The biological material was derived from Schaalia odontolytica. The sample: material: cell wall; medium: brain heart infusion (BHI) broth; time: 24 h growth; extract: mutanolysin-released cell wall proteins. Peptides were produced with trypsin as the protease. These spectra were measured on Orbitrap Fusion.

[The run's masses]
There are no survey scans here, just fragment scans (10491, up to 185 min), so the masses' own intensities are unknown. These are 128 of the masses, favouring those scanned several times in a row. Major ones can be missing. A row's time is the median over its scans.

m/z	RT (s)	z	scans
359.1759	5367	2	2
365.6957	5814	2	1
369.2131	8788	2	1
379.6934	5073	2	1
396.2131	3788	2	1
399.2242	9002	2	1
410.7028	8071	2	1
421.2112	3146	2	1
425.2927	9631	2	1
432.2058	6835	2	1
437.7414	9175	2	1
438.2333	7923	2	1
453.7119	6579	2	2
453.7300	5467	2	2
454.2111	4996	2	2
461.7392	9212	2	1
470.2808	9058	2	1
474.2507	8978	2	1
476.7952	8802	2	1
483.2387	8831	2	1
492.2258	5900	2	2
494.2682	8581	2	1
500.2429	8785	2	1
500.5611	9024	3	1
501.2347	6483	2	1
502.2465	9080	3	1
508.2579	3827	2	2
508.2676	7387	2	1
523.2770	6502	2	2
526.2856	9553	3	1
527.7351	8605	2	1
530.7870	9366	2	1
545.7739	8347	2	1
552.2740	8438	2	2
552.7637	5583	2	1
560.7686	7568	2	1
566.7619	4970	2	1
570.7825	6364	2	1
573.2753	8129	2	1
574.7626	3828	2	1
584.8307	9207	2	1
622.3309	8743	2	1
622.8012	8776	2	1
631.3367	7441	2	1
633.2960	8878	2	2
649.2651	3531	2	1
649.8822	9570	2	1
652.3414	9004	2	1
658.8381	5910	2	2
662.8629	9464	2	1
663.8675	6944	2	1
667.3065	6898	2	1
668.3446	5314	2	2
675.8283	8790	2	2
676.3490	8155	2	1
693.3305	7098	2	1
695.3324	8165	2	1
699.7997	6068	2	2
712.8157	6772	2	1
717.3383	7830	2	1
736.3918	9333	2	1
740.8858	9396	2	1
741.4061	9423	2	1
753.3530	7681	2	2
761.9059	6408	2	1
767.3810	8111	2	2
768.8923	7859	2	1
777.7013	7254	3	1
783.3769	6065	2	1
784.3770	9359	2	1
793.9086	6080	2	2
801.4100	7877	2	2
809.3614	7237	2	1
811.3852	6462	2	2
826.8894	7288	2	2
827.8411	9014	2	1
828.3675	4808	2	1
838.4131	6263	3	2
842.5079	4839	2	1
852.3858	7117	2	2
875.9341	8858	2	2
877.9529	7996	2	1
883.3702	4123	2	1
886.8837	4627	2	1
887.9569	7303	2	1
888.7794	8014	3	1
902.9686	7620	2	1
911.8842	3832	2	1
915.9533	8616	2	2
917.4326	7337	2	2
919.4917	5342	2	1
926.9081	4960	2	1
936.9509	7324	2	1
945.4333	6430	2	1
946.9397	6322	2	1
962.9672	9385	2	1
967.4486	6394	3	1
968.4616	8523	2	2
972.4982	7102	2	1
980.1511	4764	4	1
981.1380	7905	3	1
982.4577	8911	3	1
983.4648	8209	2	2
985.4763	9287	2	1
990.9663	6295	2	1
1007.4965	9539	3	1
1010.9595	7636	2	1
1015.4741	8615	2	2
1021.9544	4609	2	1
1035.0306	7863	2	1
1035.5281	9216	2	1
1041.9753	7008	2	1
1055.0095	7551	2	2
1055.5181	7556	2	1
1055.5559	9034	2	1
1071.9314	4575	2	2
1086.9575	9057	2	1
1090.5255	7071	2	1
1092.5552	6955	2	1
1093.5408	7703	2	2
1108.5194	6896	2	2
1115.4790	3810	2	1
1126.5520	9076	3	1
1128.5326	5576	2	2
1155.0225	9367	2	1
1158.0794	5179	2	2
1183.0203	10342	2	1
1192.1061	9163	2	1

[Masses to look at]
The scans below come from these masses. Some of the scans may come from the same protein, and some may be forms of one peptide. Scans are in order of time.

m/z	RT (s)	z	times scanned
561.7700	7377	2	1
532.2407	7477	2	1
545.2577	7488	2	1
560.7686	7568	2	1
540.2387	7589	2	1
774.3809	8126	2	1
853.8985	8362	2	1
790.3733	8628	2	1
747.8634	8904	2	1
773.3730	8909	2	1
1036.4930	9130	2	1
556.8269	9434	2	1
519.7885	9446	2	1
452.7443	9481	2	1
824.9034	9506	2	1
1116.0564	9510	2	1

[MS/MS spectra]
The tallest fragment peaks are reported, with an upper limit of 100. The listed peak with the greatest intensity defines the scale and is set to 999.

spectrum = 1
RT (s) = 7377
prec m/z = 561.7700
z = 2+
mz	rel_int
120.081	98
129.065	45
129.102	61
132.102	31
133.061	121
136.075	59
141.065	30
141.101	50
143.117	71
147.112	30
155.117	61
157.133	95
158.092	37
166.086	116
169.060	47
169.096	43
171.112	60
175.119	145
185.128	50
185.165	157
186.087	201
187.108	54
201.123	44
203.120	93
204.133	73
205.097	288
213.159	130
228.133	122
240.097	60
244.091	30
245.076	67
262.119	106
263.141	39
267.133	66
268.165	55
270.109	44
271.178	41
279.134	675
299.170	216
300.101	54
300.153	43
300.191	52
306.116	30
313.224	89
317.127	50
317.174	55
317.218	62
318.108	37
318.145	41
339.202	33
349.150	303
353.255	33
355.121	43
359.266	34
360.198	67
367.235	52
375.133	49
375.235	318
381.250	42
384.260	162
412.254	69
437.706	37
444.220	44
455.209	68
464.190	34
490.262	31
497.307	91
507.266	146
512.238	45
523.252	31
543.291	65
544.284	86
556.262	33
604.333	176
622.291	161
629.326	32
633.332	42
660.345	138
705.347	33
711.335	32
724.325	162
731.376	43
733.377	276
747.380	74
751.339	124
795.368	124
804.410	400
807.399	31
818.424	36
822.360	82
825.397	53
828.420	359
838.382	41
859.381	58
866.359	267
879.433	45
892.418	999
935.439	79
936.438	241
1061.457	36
Peak annotations:
147.112: y1 +K
204.133: y2 +G
317.218: y3 +I
604.333: y6 +GTE
733.377: y7 +E
804.410: y8 +A
935.439: y9 +M
186.087: b2 +AN
317.127: b3 +M
129.102: y1-H2O
187.108: y2-NH3
300.191: y3-NH3
169.060: b2-NH3
300.101: b3-NH3
158.092: a2
936.438: y9 13C
Candidates, best first:
* ANMAEGTEIGK at M+2 [high]

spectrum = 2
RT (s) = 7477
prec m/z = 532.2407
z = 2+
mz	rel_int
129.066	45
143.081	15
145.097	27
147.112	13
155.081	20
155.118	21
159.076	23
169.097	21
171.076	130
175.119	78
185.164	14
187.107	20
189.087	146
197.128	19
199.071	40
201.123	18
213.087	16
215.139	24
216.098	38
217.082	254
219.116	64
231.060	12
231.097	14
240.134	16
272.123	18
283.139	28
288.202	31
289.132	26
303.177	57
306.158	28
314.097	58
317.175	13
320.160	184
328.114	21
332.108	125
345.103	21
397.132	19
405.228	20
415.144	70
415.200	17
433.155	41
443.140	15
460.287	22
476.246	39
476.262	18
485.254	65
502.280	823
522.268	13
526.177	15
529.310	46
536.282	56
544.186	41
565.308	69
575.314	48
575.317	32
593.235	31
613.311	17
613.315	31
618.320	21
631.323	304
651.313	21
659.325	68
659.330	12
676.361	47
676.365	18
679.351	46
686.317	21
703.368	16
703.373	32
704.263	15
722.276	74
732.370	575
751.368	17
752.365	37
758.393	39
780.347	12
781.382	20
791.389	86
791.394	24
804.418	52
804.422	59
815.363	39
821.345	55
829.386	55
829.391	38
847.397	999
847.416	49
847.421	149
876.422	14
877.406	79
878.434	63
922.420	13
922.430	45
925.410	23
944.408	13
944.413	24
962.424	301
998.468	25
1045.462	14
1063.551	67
Peak annotations:
175.119: y1 +R
306.158: y2 +M
405.228: y3 +V
502.280: y4 +P
631.323: y5 +E
732.370: y6 +T
847.397: y7 +D
962.424: y8 +D
217.082: b2 +TD
332.108: b3 +D
433.155: b4 +T
289.132: y2-NH3
485.254: y4-NH3
613.311: y5-H2O
829.386: y7-H2O
415.200: y7-H2O²⁺
944.413: y8-H2O
199.071: b2-H2O
314.097: b3-H2O
415.144: b4-H2O
544.186: b5-H2O
189.087: a2
197.128: int(PV)
213.087: int(TE-H2O)
231.060: int(DD)
231.097: int(TE)
Candidates, best first:
* TDDTEPVMR [high]

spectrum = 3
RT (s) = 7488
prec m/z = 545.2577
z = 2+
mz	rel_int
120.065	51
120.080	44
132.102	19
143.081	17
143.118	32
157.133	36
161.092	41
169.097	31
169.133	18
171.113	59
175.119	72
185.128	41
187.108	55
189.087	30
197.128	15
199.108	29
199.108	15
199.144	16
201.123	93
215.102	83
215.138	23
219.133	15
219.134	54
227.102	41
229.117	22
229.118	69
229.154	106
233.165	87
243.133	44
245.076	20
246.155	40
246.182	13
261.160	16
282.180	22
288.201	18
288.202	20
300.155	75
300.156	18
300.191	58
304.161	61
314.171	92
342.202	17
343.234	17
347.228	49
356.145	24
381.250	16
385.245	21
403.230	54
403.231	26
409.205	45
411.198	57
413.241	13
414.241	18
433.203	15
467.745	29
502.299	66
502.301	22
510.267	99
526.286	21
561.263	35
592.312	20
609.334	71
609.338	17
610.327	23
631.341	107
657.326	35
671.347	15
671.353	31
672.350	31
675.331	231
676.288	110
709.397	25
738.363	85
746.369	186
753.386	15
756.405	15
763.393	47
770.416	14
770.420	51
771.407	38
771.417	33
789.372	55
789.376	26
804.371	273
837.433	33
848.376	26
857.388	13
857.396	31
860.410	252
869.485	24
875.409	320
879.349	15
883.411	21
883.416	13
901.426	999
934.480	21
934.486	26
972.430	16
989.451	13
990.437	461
Peak annotations:
175.119: y1 +R
304.161: y2 +E
403.230: y3 +V
502.299: y4 +V
631.341: y5 +E
746.369: y6 +D
875.409: y7 +E
990.437: y8 +D
215.102: b2 +VD
857.396: y7-H2O
972.430: y8-H2O
187.108: a2
Candidates, best first:
* VDEDEVVER [high]

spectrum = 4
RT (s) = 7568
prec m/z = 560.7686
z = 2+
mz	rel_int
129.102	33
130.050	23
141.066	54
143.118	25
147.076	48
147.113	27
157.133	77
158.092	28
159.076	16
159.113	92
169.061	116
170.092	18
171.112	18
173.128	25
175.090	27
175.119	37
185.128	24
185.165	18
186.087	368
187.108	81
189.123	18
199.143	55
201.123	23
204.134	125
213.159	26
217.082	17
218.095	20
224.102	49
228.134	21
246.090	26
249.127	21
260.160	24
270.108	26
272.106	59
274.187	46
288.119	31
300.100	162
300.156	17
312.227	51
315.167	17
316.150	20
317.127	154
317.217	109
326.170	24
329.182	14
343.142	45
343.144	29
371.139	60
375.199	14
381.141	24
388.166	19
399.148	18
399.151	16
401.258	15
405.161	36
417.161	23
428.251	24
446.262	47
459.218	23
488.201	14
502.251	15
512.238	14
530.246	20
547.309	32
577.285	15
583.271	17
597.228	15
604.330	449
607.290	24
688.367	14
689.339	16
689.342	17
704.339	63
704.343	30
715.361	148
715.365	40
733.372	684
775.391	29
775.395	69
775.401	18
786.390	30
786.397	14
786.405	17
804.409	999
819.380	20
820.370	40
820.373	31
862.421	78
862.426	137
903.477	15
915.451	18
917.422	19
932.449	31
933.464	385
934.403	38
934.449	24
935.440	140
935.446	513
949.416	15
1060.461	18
Peak annotations:
147.113: y1 +K
204.134: y2 +G
317.217: y3 +I
446.262: y4 +E
547.309: y5 +T
604.330: y6 +G
733.372: y7 +E
804.409: y8 +A
935.446: y9 +M
186.087: b2 +AN
317.127: b3 +M
388.166: b4 +A
129.102: y1-H2O
187.108: y2-NH3
428.251: y4-H2O
715.361: y7-H2O
786.397: y8-H2O
459.218: y9-H2O²⁺
169.061: b2-NH3
300.100: b3-NH3
371.139: b4-NH3
158.092: a2
141.066: int(GT-H2O)
143.118: int(IG-CO)
159.076: int(GT)
171.112: int(IG)
218.095: int(NM-CO)
246.090: int(NM)
270.108: int(EGT-H2O)
288.119: int(EGT)
300.156: int(EIG)
417.161: int(EGTE)
Candidates, best first:
* ANMAEGTEIGK [high]

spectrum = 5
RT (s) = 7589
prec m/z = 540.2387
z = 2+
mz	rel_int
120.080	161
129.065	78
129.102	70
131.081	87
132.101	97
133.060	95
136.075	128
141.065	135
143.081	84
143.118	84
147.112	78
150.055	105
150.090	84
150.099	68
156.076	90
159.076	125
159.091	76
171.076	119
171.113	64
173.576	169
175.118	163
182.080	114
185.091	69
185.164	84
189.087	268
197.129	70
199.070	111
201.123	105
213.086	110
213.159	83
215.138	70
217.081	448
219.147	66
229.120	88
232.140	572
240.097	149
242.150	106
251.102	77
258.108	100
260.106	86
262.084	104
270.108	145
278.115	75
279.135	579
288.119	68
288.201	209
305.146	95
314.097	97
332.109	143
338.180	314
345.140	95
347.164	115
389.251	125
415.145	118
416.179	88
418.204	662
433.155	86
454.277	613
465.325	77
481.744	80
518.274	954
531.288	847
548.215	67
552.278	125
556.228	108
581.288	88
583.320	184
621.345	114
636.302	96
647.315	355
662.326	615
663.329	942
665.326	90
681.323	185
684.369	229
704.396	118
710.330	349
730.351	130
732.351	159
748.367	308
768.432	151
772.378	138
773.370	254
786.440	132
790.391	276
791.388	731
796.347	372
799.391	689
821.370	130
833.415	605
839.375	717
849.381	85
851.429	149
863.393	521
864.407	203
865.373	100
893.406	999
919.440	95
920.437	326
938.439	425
Compared with scan 2, the neutral mass is about 16.00 Da heavier. The peaks in common include scan 2's b2, b3, b4 and y1. Shifted by that mass: scan 2's y4 to 518.274, y5 to 647.315, y6 to 748.367, y7 to 863.393.
Peak annotations:
175.118: y1 +R
518.274: y4 +PVM[+15.9949]
647.315: y5 +E
748.367: y6 +T
863.393: y7 +D
217.081: b2 +TD
332.109: b3 +D
433.155: b4 +T
454.277: y4-CH4SO
583.320: y5-CH4SO
684.369: y6-CH4SO
730.351: y6-H2O
799.391: y7-CH4SO
199.070: b2-H2O
314.097: b3-H2O
415.145: b4-H2O
189.087: a2
Candidates, best first:
* TDDTEPVM[+15.9949]R [high]

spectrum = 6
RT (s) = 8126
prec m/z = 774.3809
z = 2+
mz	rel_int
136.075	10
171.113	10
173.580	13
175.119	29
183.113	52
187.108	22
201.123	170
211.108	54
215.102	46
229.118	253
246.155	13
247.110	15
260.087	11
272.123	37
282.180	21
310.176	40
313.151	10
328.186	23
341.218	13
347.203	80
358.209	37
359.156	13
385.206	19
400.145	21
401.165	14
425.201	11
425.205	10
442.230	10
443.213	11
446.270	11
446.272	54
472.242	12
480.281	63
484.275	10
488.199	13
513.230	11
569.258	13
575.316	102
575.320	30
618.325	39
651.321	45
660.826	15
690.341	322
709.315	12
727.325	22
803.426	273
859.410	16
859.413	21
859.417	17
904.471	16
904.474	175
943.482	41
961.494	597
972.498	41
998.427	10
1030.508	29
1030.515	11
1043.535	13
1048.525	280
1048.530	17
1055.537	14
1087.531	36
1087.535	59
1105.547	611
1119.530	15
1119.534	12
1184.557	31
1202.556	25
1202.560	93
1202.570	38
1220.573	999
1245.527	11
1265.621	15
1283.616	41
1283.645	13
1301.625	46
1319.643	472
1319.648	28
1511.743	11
Peak annotations:
175.119: y1 +R
246.155: y2 +A
347.203: y3 +T
446.272: y4 +V
575.316: y5 +E
690.341: y6 +D
803.426: y7 +I
904.474: y8 +T
961.494: y9 +G
1048.525: y10 +S
1105.547: y11 +G
1220.573: y12 +D
1319.643: y13 +V
229.118: b2 +EV
328.186: b3 +V
443.213: b4 +D
943.482: y9-H2O
472.242: y9-H2O²⁺
1030.515: y10-H2O
1087.535: y11-H2O
1202.570: y12-H2O
1301.625: y13-H2O
651.321: y13-H2O²⁺
211.108: b2-H2O
310.176: b3-H2O
425.205: b4-H2O
569.258: b6-H2O
727.325: b8-H2O
201.123: a2
187.108: int(VD-CO)
215.102: int(VD)
260.087: int(DGS)
272.123: int(VDG)
359.156: int(VDGS)
Candidates, best first:
* EVVDGSGTIDEVTAR [high]

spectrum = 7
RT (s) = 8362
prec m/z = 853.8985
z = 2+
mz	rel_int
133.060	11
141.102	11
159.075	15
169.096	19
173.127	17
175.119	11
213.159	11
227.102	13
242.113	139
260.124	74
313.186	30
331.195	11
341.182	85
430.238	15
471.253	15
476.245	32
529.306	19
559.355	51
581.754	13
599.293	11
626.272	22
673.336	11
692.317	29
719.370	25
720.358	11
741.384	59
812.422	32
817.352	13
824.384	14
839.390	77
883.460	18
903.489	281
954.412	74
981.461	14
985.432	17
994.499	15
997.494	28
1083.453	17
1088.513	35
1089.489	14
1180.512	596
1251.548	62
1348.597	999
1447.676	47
Peak annotations: none made
Candidates, best first: unassigned

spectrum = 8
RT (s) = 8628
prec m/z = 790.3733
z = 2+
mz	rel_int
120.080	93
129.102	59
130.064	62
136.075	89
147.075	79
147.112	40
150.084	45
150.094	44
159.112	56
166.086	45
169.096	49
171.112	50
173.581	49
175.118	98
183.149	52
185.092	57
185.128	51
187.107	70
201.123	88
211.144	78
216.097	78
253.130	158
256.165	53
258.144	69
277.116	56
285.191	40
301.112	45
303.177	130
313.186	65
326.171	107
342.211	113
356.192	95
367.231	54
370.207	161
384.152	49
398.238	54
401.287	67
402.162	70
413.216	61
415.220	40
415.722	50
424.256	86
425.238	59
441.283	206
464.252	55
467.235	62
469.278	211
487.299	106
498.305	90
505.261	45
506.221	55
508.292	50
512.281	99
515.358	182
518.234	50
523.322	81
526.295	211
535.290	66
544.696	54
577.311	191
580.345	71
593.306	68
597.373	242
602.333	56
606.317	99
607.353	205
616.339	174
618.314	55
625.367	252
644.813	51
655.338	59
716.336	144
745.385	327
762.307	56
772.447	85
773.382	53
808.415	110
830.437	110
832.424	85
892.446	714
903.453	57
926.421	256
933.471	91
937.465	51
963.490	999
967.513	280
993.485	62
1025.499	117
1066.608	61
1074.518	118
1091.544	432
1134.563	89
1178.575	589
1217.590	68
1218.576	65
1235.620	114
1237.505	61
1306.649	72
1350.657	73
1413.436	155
Peak annotations:
175.118: y1 +R
303.177: y3 +GA
487.299: y5 +AL
616.339: y6 +E
745.385: y7 +E
892.446: y8 +F
963.490: y9 +A
1091.544: y10 +Q
1178.575: y11 +S
1306.649: y12 +Q
402.162: b4
1074.518: y10-NH3
644.813: y12-H2O²⁺
384.152: b4-H2O
301.112: int(N[+0.9840]GQ)
313.186: int(ALGA)
120.080: imm F
Candidates, best first:
* TN[+0.9840]GQSQAFEEALGAR [fairly high]

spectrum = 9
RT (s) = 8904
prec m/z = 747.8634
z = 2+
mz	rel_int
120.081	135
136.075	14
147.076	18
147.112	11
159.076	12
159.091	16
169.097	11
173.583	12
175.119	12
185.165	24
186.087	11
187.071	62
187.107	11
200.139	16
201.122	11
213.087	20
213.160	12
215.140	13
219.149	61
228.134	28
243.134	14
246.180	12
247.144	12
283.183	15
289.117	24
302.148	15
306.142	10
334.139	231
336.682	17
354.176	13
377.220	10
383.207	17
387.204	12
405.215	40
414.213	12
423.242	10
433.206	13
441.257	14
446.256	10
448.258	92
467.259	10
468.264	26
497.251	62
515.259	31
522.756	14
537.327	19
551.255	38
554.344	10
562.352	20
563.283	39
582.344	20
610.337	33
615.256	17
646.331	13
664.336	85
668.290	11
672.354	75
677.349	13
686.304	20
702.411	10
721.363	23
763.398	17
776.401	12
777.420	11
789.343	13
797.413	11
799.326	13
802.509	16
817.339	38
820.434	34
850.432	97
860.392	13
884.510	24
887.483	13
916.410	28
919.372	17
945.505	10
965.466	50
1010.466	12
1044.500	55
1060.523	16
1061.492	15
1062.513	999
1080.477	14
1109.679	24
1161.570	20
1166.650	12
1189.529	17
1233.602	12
Peak annotations:
147.112: y1 +K
246.180: y2 +V
377.220: y3 +M
448.258: y4 +A
563.283: y5 +N[+0.9840]
664.336: y6 +T
763.398: y7 +V
850.432: y8 +S
965.466: y9 +D
1062.513: y10 +P
1161.570: y11 +V
187.071: b2 +GE
334.139: b3 +F
433.206: b4 +V
646.331: y6-H2O
1044.500: y10-H2O
522.756: y10-H2O²⁺
159.076: a2
306.142: a3
405.215: a4
169.097: int(SV-H2O)
187.107: int(SV)
201.122: int(VT)
213.087: int(PD)
219.149: int(FV-CO)
247.144: int(FV)
615.256: int(PDSVTN[+0.9840])
120.081: imm F
Candidates, best first:
* GEFVPDSVTN[+0.9840]AMVK [high]

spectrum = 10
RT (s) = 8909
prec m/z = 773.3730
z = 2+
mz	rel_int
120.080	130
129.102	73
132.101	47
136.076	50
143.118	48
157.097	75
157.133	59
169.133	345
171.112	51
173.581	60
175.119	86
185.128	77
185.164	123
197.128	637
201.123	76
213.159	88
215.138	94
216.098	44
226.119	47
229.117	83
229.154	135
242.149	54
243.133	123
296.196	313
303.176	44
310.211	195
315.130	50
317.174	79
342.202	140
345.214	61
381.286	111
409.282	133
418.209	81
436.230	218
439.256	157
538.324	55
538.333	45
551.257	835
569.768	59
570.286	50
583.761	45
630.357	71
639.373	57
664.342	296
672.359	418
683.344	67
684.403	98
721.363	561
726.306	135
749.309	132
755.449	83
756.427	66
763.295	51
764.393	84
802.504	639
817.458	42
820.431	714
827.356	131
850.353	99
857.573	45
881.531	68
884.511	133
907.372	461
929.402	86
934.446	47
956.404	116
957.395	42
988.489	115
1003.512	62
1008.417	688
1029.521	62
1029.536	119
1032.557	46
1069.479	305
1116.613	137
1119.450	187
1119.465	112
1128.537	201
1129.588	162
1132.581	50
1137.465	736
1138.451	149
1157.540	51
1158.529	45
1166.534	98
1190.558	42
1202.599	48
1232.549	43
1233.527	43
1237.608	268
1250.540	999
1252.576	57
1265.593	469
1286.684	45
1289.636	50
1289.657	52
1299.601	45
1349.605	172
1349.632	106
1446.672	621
Peak annotations:
418.209: y3 +HVY
749.309: y6 +GNC[+57.0215]
850.353: y7 +T
907.372: y8 +G
1008.417: y9 +T
1137.465: y10 +E
1250.540: y11 +I
1349.605: y12 +V
1446.672: y13 +P
197.128: b2 +VP
296.196: b3 +V
409.282: b4 +I
538.324: b5 +E
639.373: b6 +T
1128.537: b11
1265.593: b12 +H
1119.450: y10-H2O
1232.549: y11-H2O
1233.527: y11-NH3
169.133: a2
381.286: a4
1237.608: a12
216.098: int(GTG)
310.211: int(PVI)
342.202: int(VIE)
439.256: int(PVIE)
136.076: imm Y
Candidates, best first:
* VPVIETGTGNC[+57.0215]HVY [high]

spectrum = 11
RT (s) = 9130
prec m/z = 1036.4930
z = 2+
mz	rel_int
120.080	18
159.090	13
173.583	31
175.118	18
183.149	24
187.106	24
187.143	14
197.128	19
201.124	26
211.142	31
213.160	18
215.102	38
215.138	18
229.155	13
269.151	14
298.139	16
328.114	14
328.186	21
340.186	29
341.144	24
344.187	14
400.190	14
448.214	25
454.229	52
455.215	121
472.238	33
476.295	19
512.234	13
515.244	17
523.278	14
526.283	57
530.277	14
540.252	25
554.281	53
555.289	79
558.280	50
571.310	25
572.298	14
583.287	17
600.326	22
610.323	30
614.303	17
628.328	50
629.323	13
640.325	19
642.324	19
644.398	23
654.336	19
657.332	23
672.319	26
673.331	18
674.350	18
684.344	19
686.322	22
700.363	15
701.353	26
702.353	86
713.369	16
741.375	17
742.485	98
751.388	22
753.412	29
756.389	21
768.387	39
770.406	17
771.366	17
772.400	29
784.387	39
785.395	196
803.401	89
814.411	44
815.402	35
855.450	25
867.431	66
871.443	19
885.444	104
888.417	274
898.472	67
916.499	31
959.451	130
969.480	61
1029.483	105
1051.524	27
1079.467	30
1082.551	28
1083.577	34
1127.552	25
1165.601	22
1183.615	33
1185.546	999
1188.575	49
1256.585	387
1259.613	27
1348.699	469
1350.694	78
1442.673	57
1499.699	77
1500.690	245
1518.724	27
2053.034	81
Peak annotations:
175.118: y1 +R
448.214: y4 +GSE
888.417: y9
959.451: y10 +A
1185.546: y12 +PE
1256.585: y13 +A
1442.673: y14 +W
215.102: b2 +DV
328.186: b3 +L
472.238: b5 +SG
571.310: b6 +V
628.328: b7 +G
814.411: b8 +W
885.444: b9 +A
686.322: y7-H2O
454.229: b5-H2O
610.323: b7-H2O
867.431: b9-H2O
187.106: a2
201.124: int(LS)
213.160: int(VL)
298.139: int(APE)
159.090: imm W
Candidates, best first:
* DVLSGVGWAPEAPSGQAGSER at M+2 [fairly high]

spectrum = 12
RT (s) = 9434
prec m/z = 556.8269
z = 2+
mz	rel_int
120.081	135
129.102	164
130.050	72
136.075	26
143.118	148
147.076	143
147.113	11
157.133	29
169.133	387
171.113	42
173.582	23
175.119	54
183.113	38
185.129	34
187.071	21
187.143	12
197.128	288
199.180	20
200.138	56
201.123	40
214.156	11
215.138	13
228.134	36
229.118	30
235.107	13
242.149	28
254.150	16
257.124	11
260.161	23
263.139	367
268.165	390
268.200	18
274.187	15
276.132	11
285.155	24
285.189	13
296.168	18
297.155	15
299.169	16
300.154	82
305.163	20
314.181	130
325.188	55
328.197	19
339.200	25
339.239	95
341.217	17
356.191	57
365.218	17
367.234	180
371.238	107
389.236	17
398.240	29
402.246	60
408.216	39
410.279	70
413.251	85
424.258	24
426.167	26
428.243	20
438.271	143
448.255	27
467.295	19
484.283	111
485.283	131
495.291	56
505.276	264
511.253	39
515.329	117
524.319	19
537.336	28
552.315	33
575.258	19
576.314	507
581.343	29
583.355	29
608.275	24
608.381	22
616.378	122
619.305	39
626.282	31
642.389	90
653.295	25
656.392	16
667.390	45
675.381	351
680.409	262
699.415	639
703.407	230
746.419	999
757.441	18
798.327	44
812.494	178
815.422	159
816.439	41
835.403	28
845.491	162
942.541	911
Peak annotations:
263.139: y2 +PF
448.255: y4 +GK
505.276: y5 +G
576.314: y6 +A
675.381: y7 +V
746.419: y8 +A
845.491: y9 +V
942.541: y10 +P
171.113: b2 +GI
268.165: b3 +P
367.234: b4 +V
438.271: b5 +A
537.336: b6 +V
608.381: b7 +A
143.118: a2
339.239: a4
410.279: a5
169.133: int(PV-CO)
197.128: int(PV)
228.134: int(VAG)
242.149: int(AVA)
285.155: int(VAGG)
299.169: int(AVAG)
314.181: int(AGGK)
341.217: int(VAVA)
495.291: int(PVAVAG)
120.081: imm F
Candidates, best first:
* GIPVAVAGGKPF [high]

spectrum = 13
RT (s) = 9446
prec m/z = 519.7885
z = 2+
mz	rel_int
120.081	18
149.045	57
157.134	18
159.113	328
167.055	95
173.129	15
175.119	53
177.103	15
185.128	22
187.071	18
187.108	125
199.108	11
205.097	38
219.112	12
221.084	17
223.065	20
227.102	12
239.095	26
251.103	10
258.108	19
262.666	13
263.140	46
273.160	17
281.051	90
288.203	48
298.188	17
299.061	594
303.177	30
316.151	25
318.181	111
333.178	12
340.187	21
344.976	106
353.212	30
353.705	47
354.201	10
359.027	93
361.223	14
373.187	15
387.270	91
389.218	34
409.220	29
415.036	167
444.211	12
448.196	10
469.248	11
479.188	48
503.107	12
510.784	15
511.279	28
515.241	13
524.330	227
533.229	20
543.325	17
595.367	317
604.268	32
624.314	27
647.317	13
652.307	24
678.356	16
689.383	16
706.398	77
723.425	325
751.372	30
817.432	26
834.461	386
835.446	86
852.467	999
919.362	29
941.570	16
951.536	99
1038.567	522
Peak annotations:
175.119: y1 +R
288.203: y2 +L
387.270: y3 +V
524.330: y4 +H
262.666: y4²⁺
595.367: y5 +A
298.188: y5²⁺
723.425: y6 +Q
852.467: y7 +E
951.536: y8 +V
187.108: b2 +SV
316.151: b3 +E
444.211: b4 +Q
515.241: b5 +A
652.307: b6 +H
751.372: b7 +V
706.398: y6-NH3
353.705: y6-NH3²⁺
834.461: y7-H2O
835.446: y7-NH3
159.113: a2
510.784: p-H2O²⁺
511.279: p-NH3²⁺
1038.567: p
258.108: int(EQ)
Candidates, best first:
* SVEQAHVLR [high]

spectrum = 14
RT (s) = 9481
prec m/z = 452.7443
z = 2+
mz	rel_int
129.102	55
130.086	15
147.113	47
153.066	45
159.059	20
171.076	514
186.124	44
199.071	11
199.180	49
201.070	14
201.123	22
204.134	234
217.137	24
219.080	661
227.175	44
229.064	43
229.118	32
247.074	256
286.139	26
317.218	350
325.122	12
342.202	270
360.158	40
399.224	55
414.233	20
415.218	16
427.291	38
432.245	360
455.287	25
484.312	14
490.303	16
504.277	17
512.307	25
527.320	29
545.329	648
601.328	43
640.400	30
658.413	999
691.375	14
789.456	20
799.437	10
Peak annotations:
147.113: y1 +K
204.134: y2 +G
317.218: y3 +L
432.245: y4 +D
545.329: y5 +L
658.413: y6 +L
789.456: y7 +M
247.074: b2 +DM
360.158: b3 +L
129.102: y1-H2O
130.086: y1-NH3
186.124: y2-H2O
414.233: y4-H2O
415.218: y4-NH3
527.320: y5-H2O
640.400: y6-H2O
229.064: b2-H2O
219.080: a2
199.180: int(LL-CO)
201.123: int(LD-CO)
227.175: int(LL)
229.118: int(LD)
286.139: int(DLG)
342.202: int(LLD)
399.224: int(LDLG)
455.287: int(LLDL)
Candidates, best first:
* DMLLDLGK [high]

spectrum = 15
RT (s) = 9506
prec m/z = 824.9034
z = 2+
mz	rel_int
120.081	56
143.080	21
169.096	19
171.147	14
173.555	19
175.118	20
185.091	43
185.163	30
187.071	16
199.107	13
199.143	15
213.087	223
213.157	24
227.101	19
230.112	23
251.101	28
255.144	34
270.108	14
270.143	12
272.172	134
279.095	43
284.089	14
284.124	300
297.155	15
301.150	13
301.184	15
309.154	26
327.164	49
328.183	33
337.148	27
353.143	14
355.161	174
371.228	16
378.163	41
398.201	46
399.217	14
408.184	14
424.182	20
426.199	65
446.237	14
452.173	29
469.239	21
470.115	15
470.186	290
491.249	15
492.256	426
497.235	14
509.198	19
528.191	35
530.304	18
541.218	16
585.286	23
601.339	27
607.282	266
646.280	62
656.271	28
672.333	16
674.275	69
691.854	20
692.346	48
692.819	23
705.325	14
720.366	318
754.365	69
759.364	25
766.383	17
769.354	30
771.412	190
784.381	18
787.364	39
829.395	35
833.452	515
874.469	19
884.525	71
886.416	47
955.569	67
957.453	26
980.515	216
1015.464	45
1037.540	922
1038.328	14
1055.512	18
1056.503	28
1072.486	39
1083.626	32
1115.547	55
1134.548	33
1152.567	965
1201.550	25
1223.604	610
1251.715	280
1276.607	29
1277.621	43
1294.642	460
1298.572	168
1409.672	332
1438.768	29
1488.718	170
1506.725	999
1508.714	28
Peak annotations:
175.118: y1 +R
272.172: y2 +P
492.256: y4 +GY
607.282: y5 +D
720.366: y6 +L
833.452: y7 +L
980.515: y8 +F
1037.540: y9 +G
1152.567: y10 +D
1223.604: y11 +A
1294.642: y12 +A
1409.672: y13 +D
1506.725: y14 +P
143.080: b2 +AA
355.161: b4 +PD
426.199: b5 +A
497.235: b6 +A
255.144: y2-NH3
1134.548: y10-H2O
1277.621: y12-NH3
1488.718: y14-H2O
337.148: b4-H2O
408.184: b5-H2O
327.164: a4
398.201: a5
469.239: a6
169.096: int(AP)
185.091: int(PD-CO)
187.071: int(DA)
213.087: int(PD)
284.124: int(APD)
470.186: int(PDAAD)
120.081: imm F
Candidates, best first:
* AAPDAADGFLLDGYPR [high]

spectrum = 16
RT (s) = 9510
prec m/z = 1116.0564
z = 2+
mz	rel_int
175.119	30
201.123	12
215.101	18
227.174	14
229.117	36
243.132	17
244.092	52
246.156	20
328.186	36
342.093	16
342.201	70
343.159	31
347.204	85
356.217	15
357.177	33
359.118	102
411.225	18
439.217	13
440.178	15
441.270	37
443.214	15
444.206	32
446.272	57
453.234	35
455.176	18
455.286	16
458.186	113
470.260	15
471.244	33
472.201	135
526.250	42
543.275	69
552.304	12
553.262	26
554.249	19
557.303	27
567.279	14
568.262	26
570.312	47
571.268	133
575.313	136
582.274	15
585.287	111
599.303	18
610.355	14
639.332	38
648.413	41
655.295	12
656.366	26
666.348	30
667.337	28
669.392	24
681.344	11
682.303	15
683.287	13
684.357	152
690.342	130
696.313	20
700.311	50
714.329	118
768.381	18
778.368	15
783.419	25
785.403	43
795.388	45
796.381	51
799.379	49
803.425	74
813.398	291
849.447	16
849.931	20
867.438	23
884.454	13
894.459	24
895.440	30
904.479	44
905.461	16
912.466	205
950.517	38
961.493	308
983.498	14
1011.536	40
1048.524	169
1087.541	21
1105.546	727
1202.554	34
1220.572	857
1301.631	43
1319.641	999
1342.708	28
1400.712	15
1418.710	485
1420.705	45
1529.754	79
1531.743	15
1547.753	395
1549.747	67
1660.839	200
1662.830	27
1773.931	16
Against scan 6, the neutral mass is about 683.35 Da heavier. Recurring here: that scan's y6, y7, y8, y9, y10, y11, y12 and y13. Moved by the same mass: that scan's b2 to 912.466 (b8 here), b3 to 1011.536 (b9 here).
Peak annotations:
175.119: y1 +R
246.156: y2 +A
347.204: y3 +T
446.272: y4 +V
575.313: y5 +E
690.342: y6 +D
803.425: y7 +I
904.479: y8 +T
961.493: y9 +G
1048.524: y10 +S
1105.546: y11 +G
1220.572: y12 +D
1319.641: y13 +V
1418.710: y14 +V
1547.753: y15 +E
1660.839: y16 +L
1773.931: y17 +L
215.101: b2 +VD
343.159: b3 +Q
458.186: b4 +D
571.268: b5 +L
684.357: b6 +L
813.398: b7 +E
912.466: b8 +V
1011.536: b9 +V
557.303: y5-H2O
1087.541: y11-H2O
1202.554: y12-H2O
1301.631: y13-H2O
1400.712: y14-H2O
1529.754: y15-H2O
440.178: b4-H2O
553.262: b5-H2O
554.249: b5-NH3
666.348: b6-H2O
795.388: b7-H2O
894.459: b8-H2O
895.440: b8-NH3
543.275: a5
785.403: a7
201.123: int(VT)
227.174: int(LL)
229.117: int(DL)
243.132: int(LE)
244.092: int(DQ)
328.186: int(EVV)
342.201: int(DLL)
356.217: int(LLE)
357.177: int(QDL)
359.118: int(DQD)
441.270: int(LEVV)
443.214: int(EVVD)
455.286: int(LLEV)
470.260: int(QDLL)
471.244: int(DLLE)
472.201: int(DQDL)
Candidates, best first:
* VDQDLLEVVDGSGTIDEVTAR [high]

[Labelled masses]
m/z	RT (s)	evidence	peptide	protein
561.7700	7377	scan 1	ANMAEGTEIGK at M+2	adk
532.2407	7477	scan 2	TDDTEPVMR	adk
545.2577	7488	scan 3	VDEDEVVER	adk
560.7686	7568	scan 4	ANMAEGTEIGK	adk
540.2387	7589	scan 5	TDDTEPVM[+15.9949]R	adk
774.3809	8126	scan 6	EVVDGSGTIDEVTAR	adk
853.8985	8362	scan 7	unlabelled	-
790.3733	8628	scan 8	TN[+0.9840]GQSQAFEEALGAR	DNA 3'-5' helicase (A0A0V8RQM6)
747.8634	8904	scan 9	GEFVPDSVTN[+0.9840]AMVK	adk
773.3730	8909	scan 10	VPVIETGTGNC[+57.0215]HVY	proA
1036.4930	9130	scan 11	DVLSGVGWAPEAPSGQAGSER at M+2	DNA 3'-5' helicase (A0A0V8RQM6)
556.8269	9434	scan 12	GIPVAVAGGKPF	DNA 3'-5' helicase (A0A0V8RQM6)
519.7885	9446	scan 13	SVEQAHVLR	adk
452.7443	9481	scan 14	DMLLDLGK	adk
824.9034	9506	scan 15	AAPDAADGFLLDGYPR	adk
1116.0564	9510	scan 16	VDQDLLEVVDGSGTIDEVTAR	adk

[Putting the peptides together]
- Scans 1, 2, 3, 4, 5, 6, 9, 13, 14, 15 and 16: 9 peptides of Adenylate kinase (adk, A0A0V8RY39). These scans cover residues 38-48, 57-70, 74-106, 116-124, 135-143 and 161-181 of its 192 residues.
- Scans 8, 11 and 12: 3 peptides of DNA 3'-5' helicase (APY09_09825, A0A0V8RQM6). These scans cover residues 364-390 and 422-442 of its 674 residues.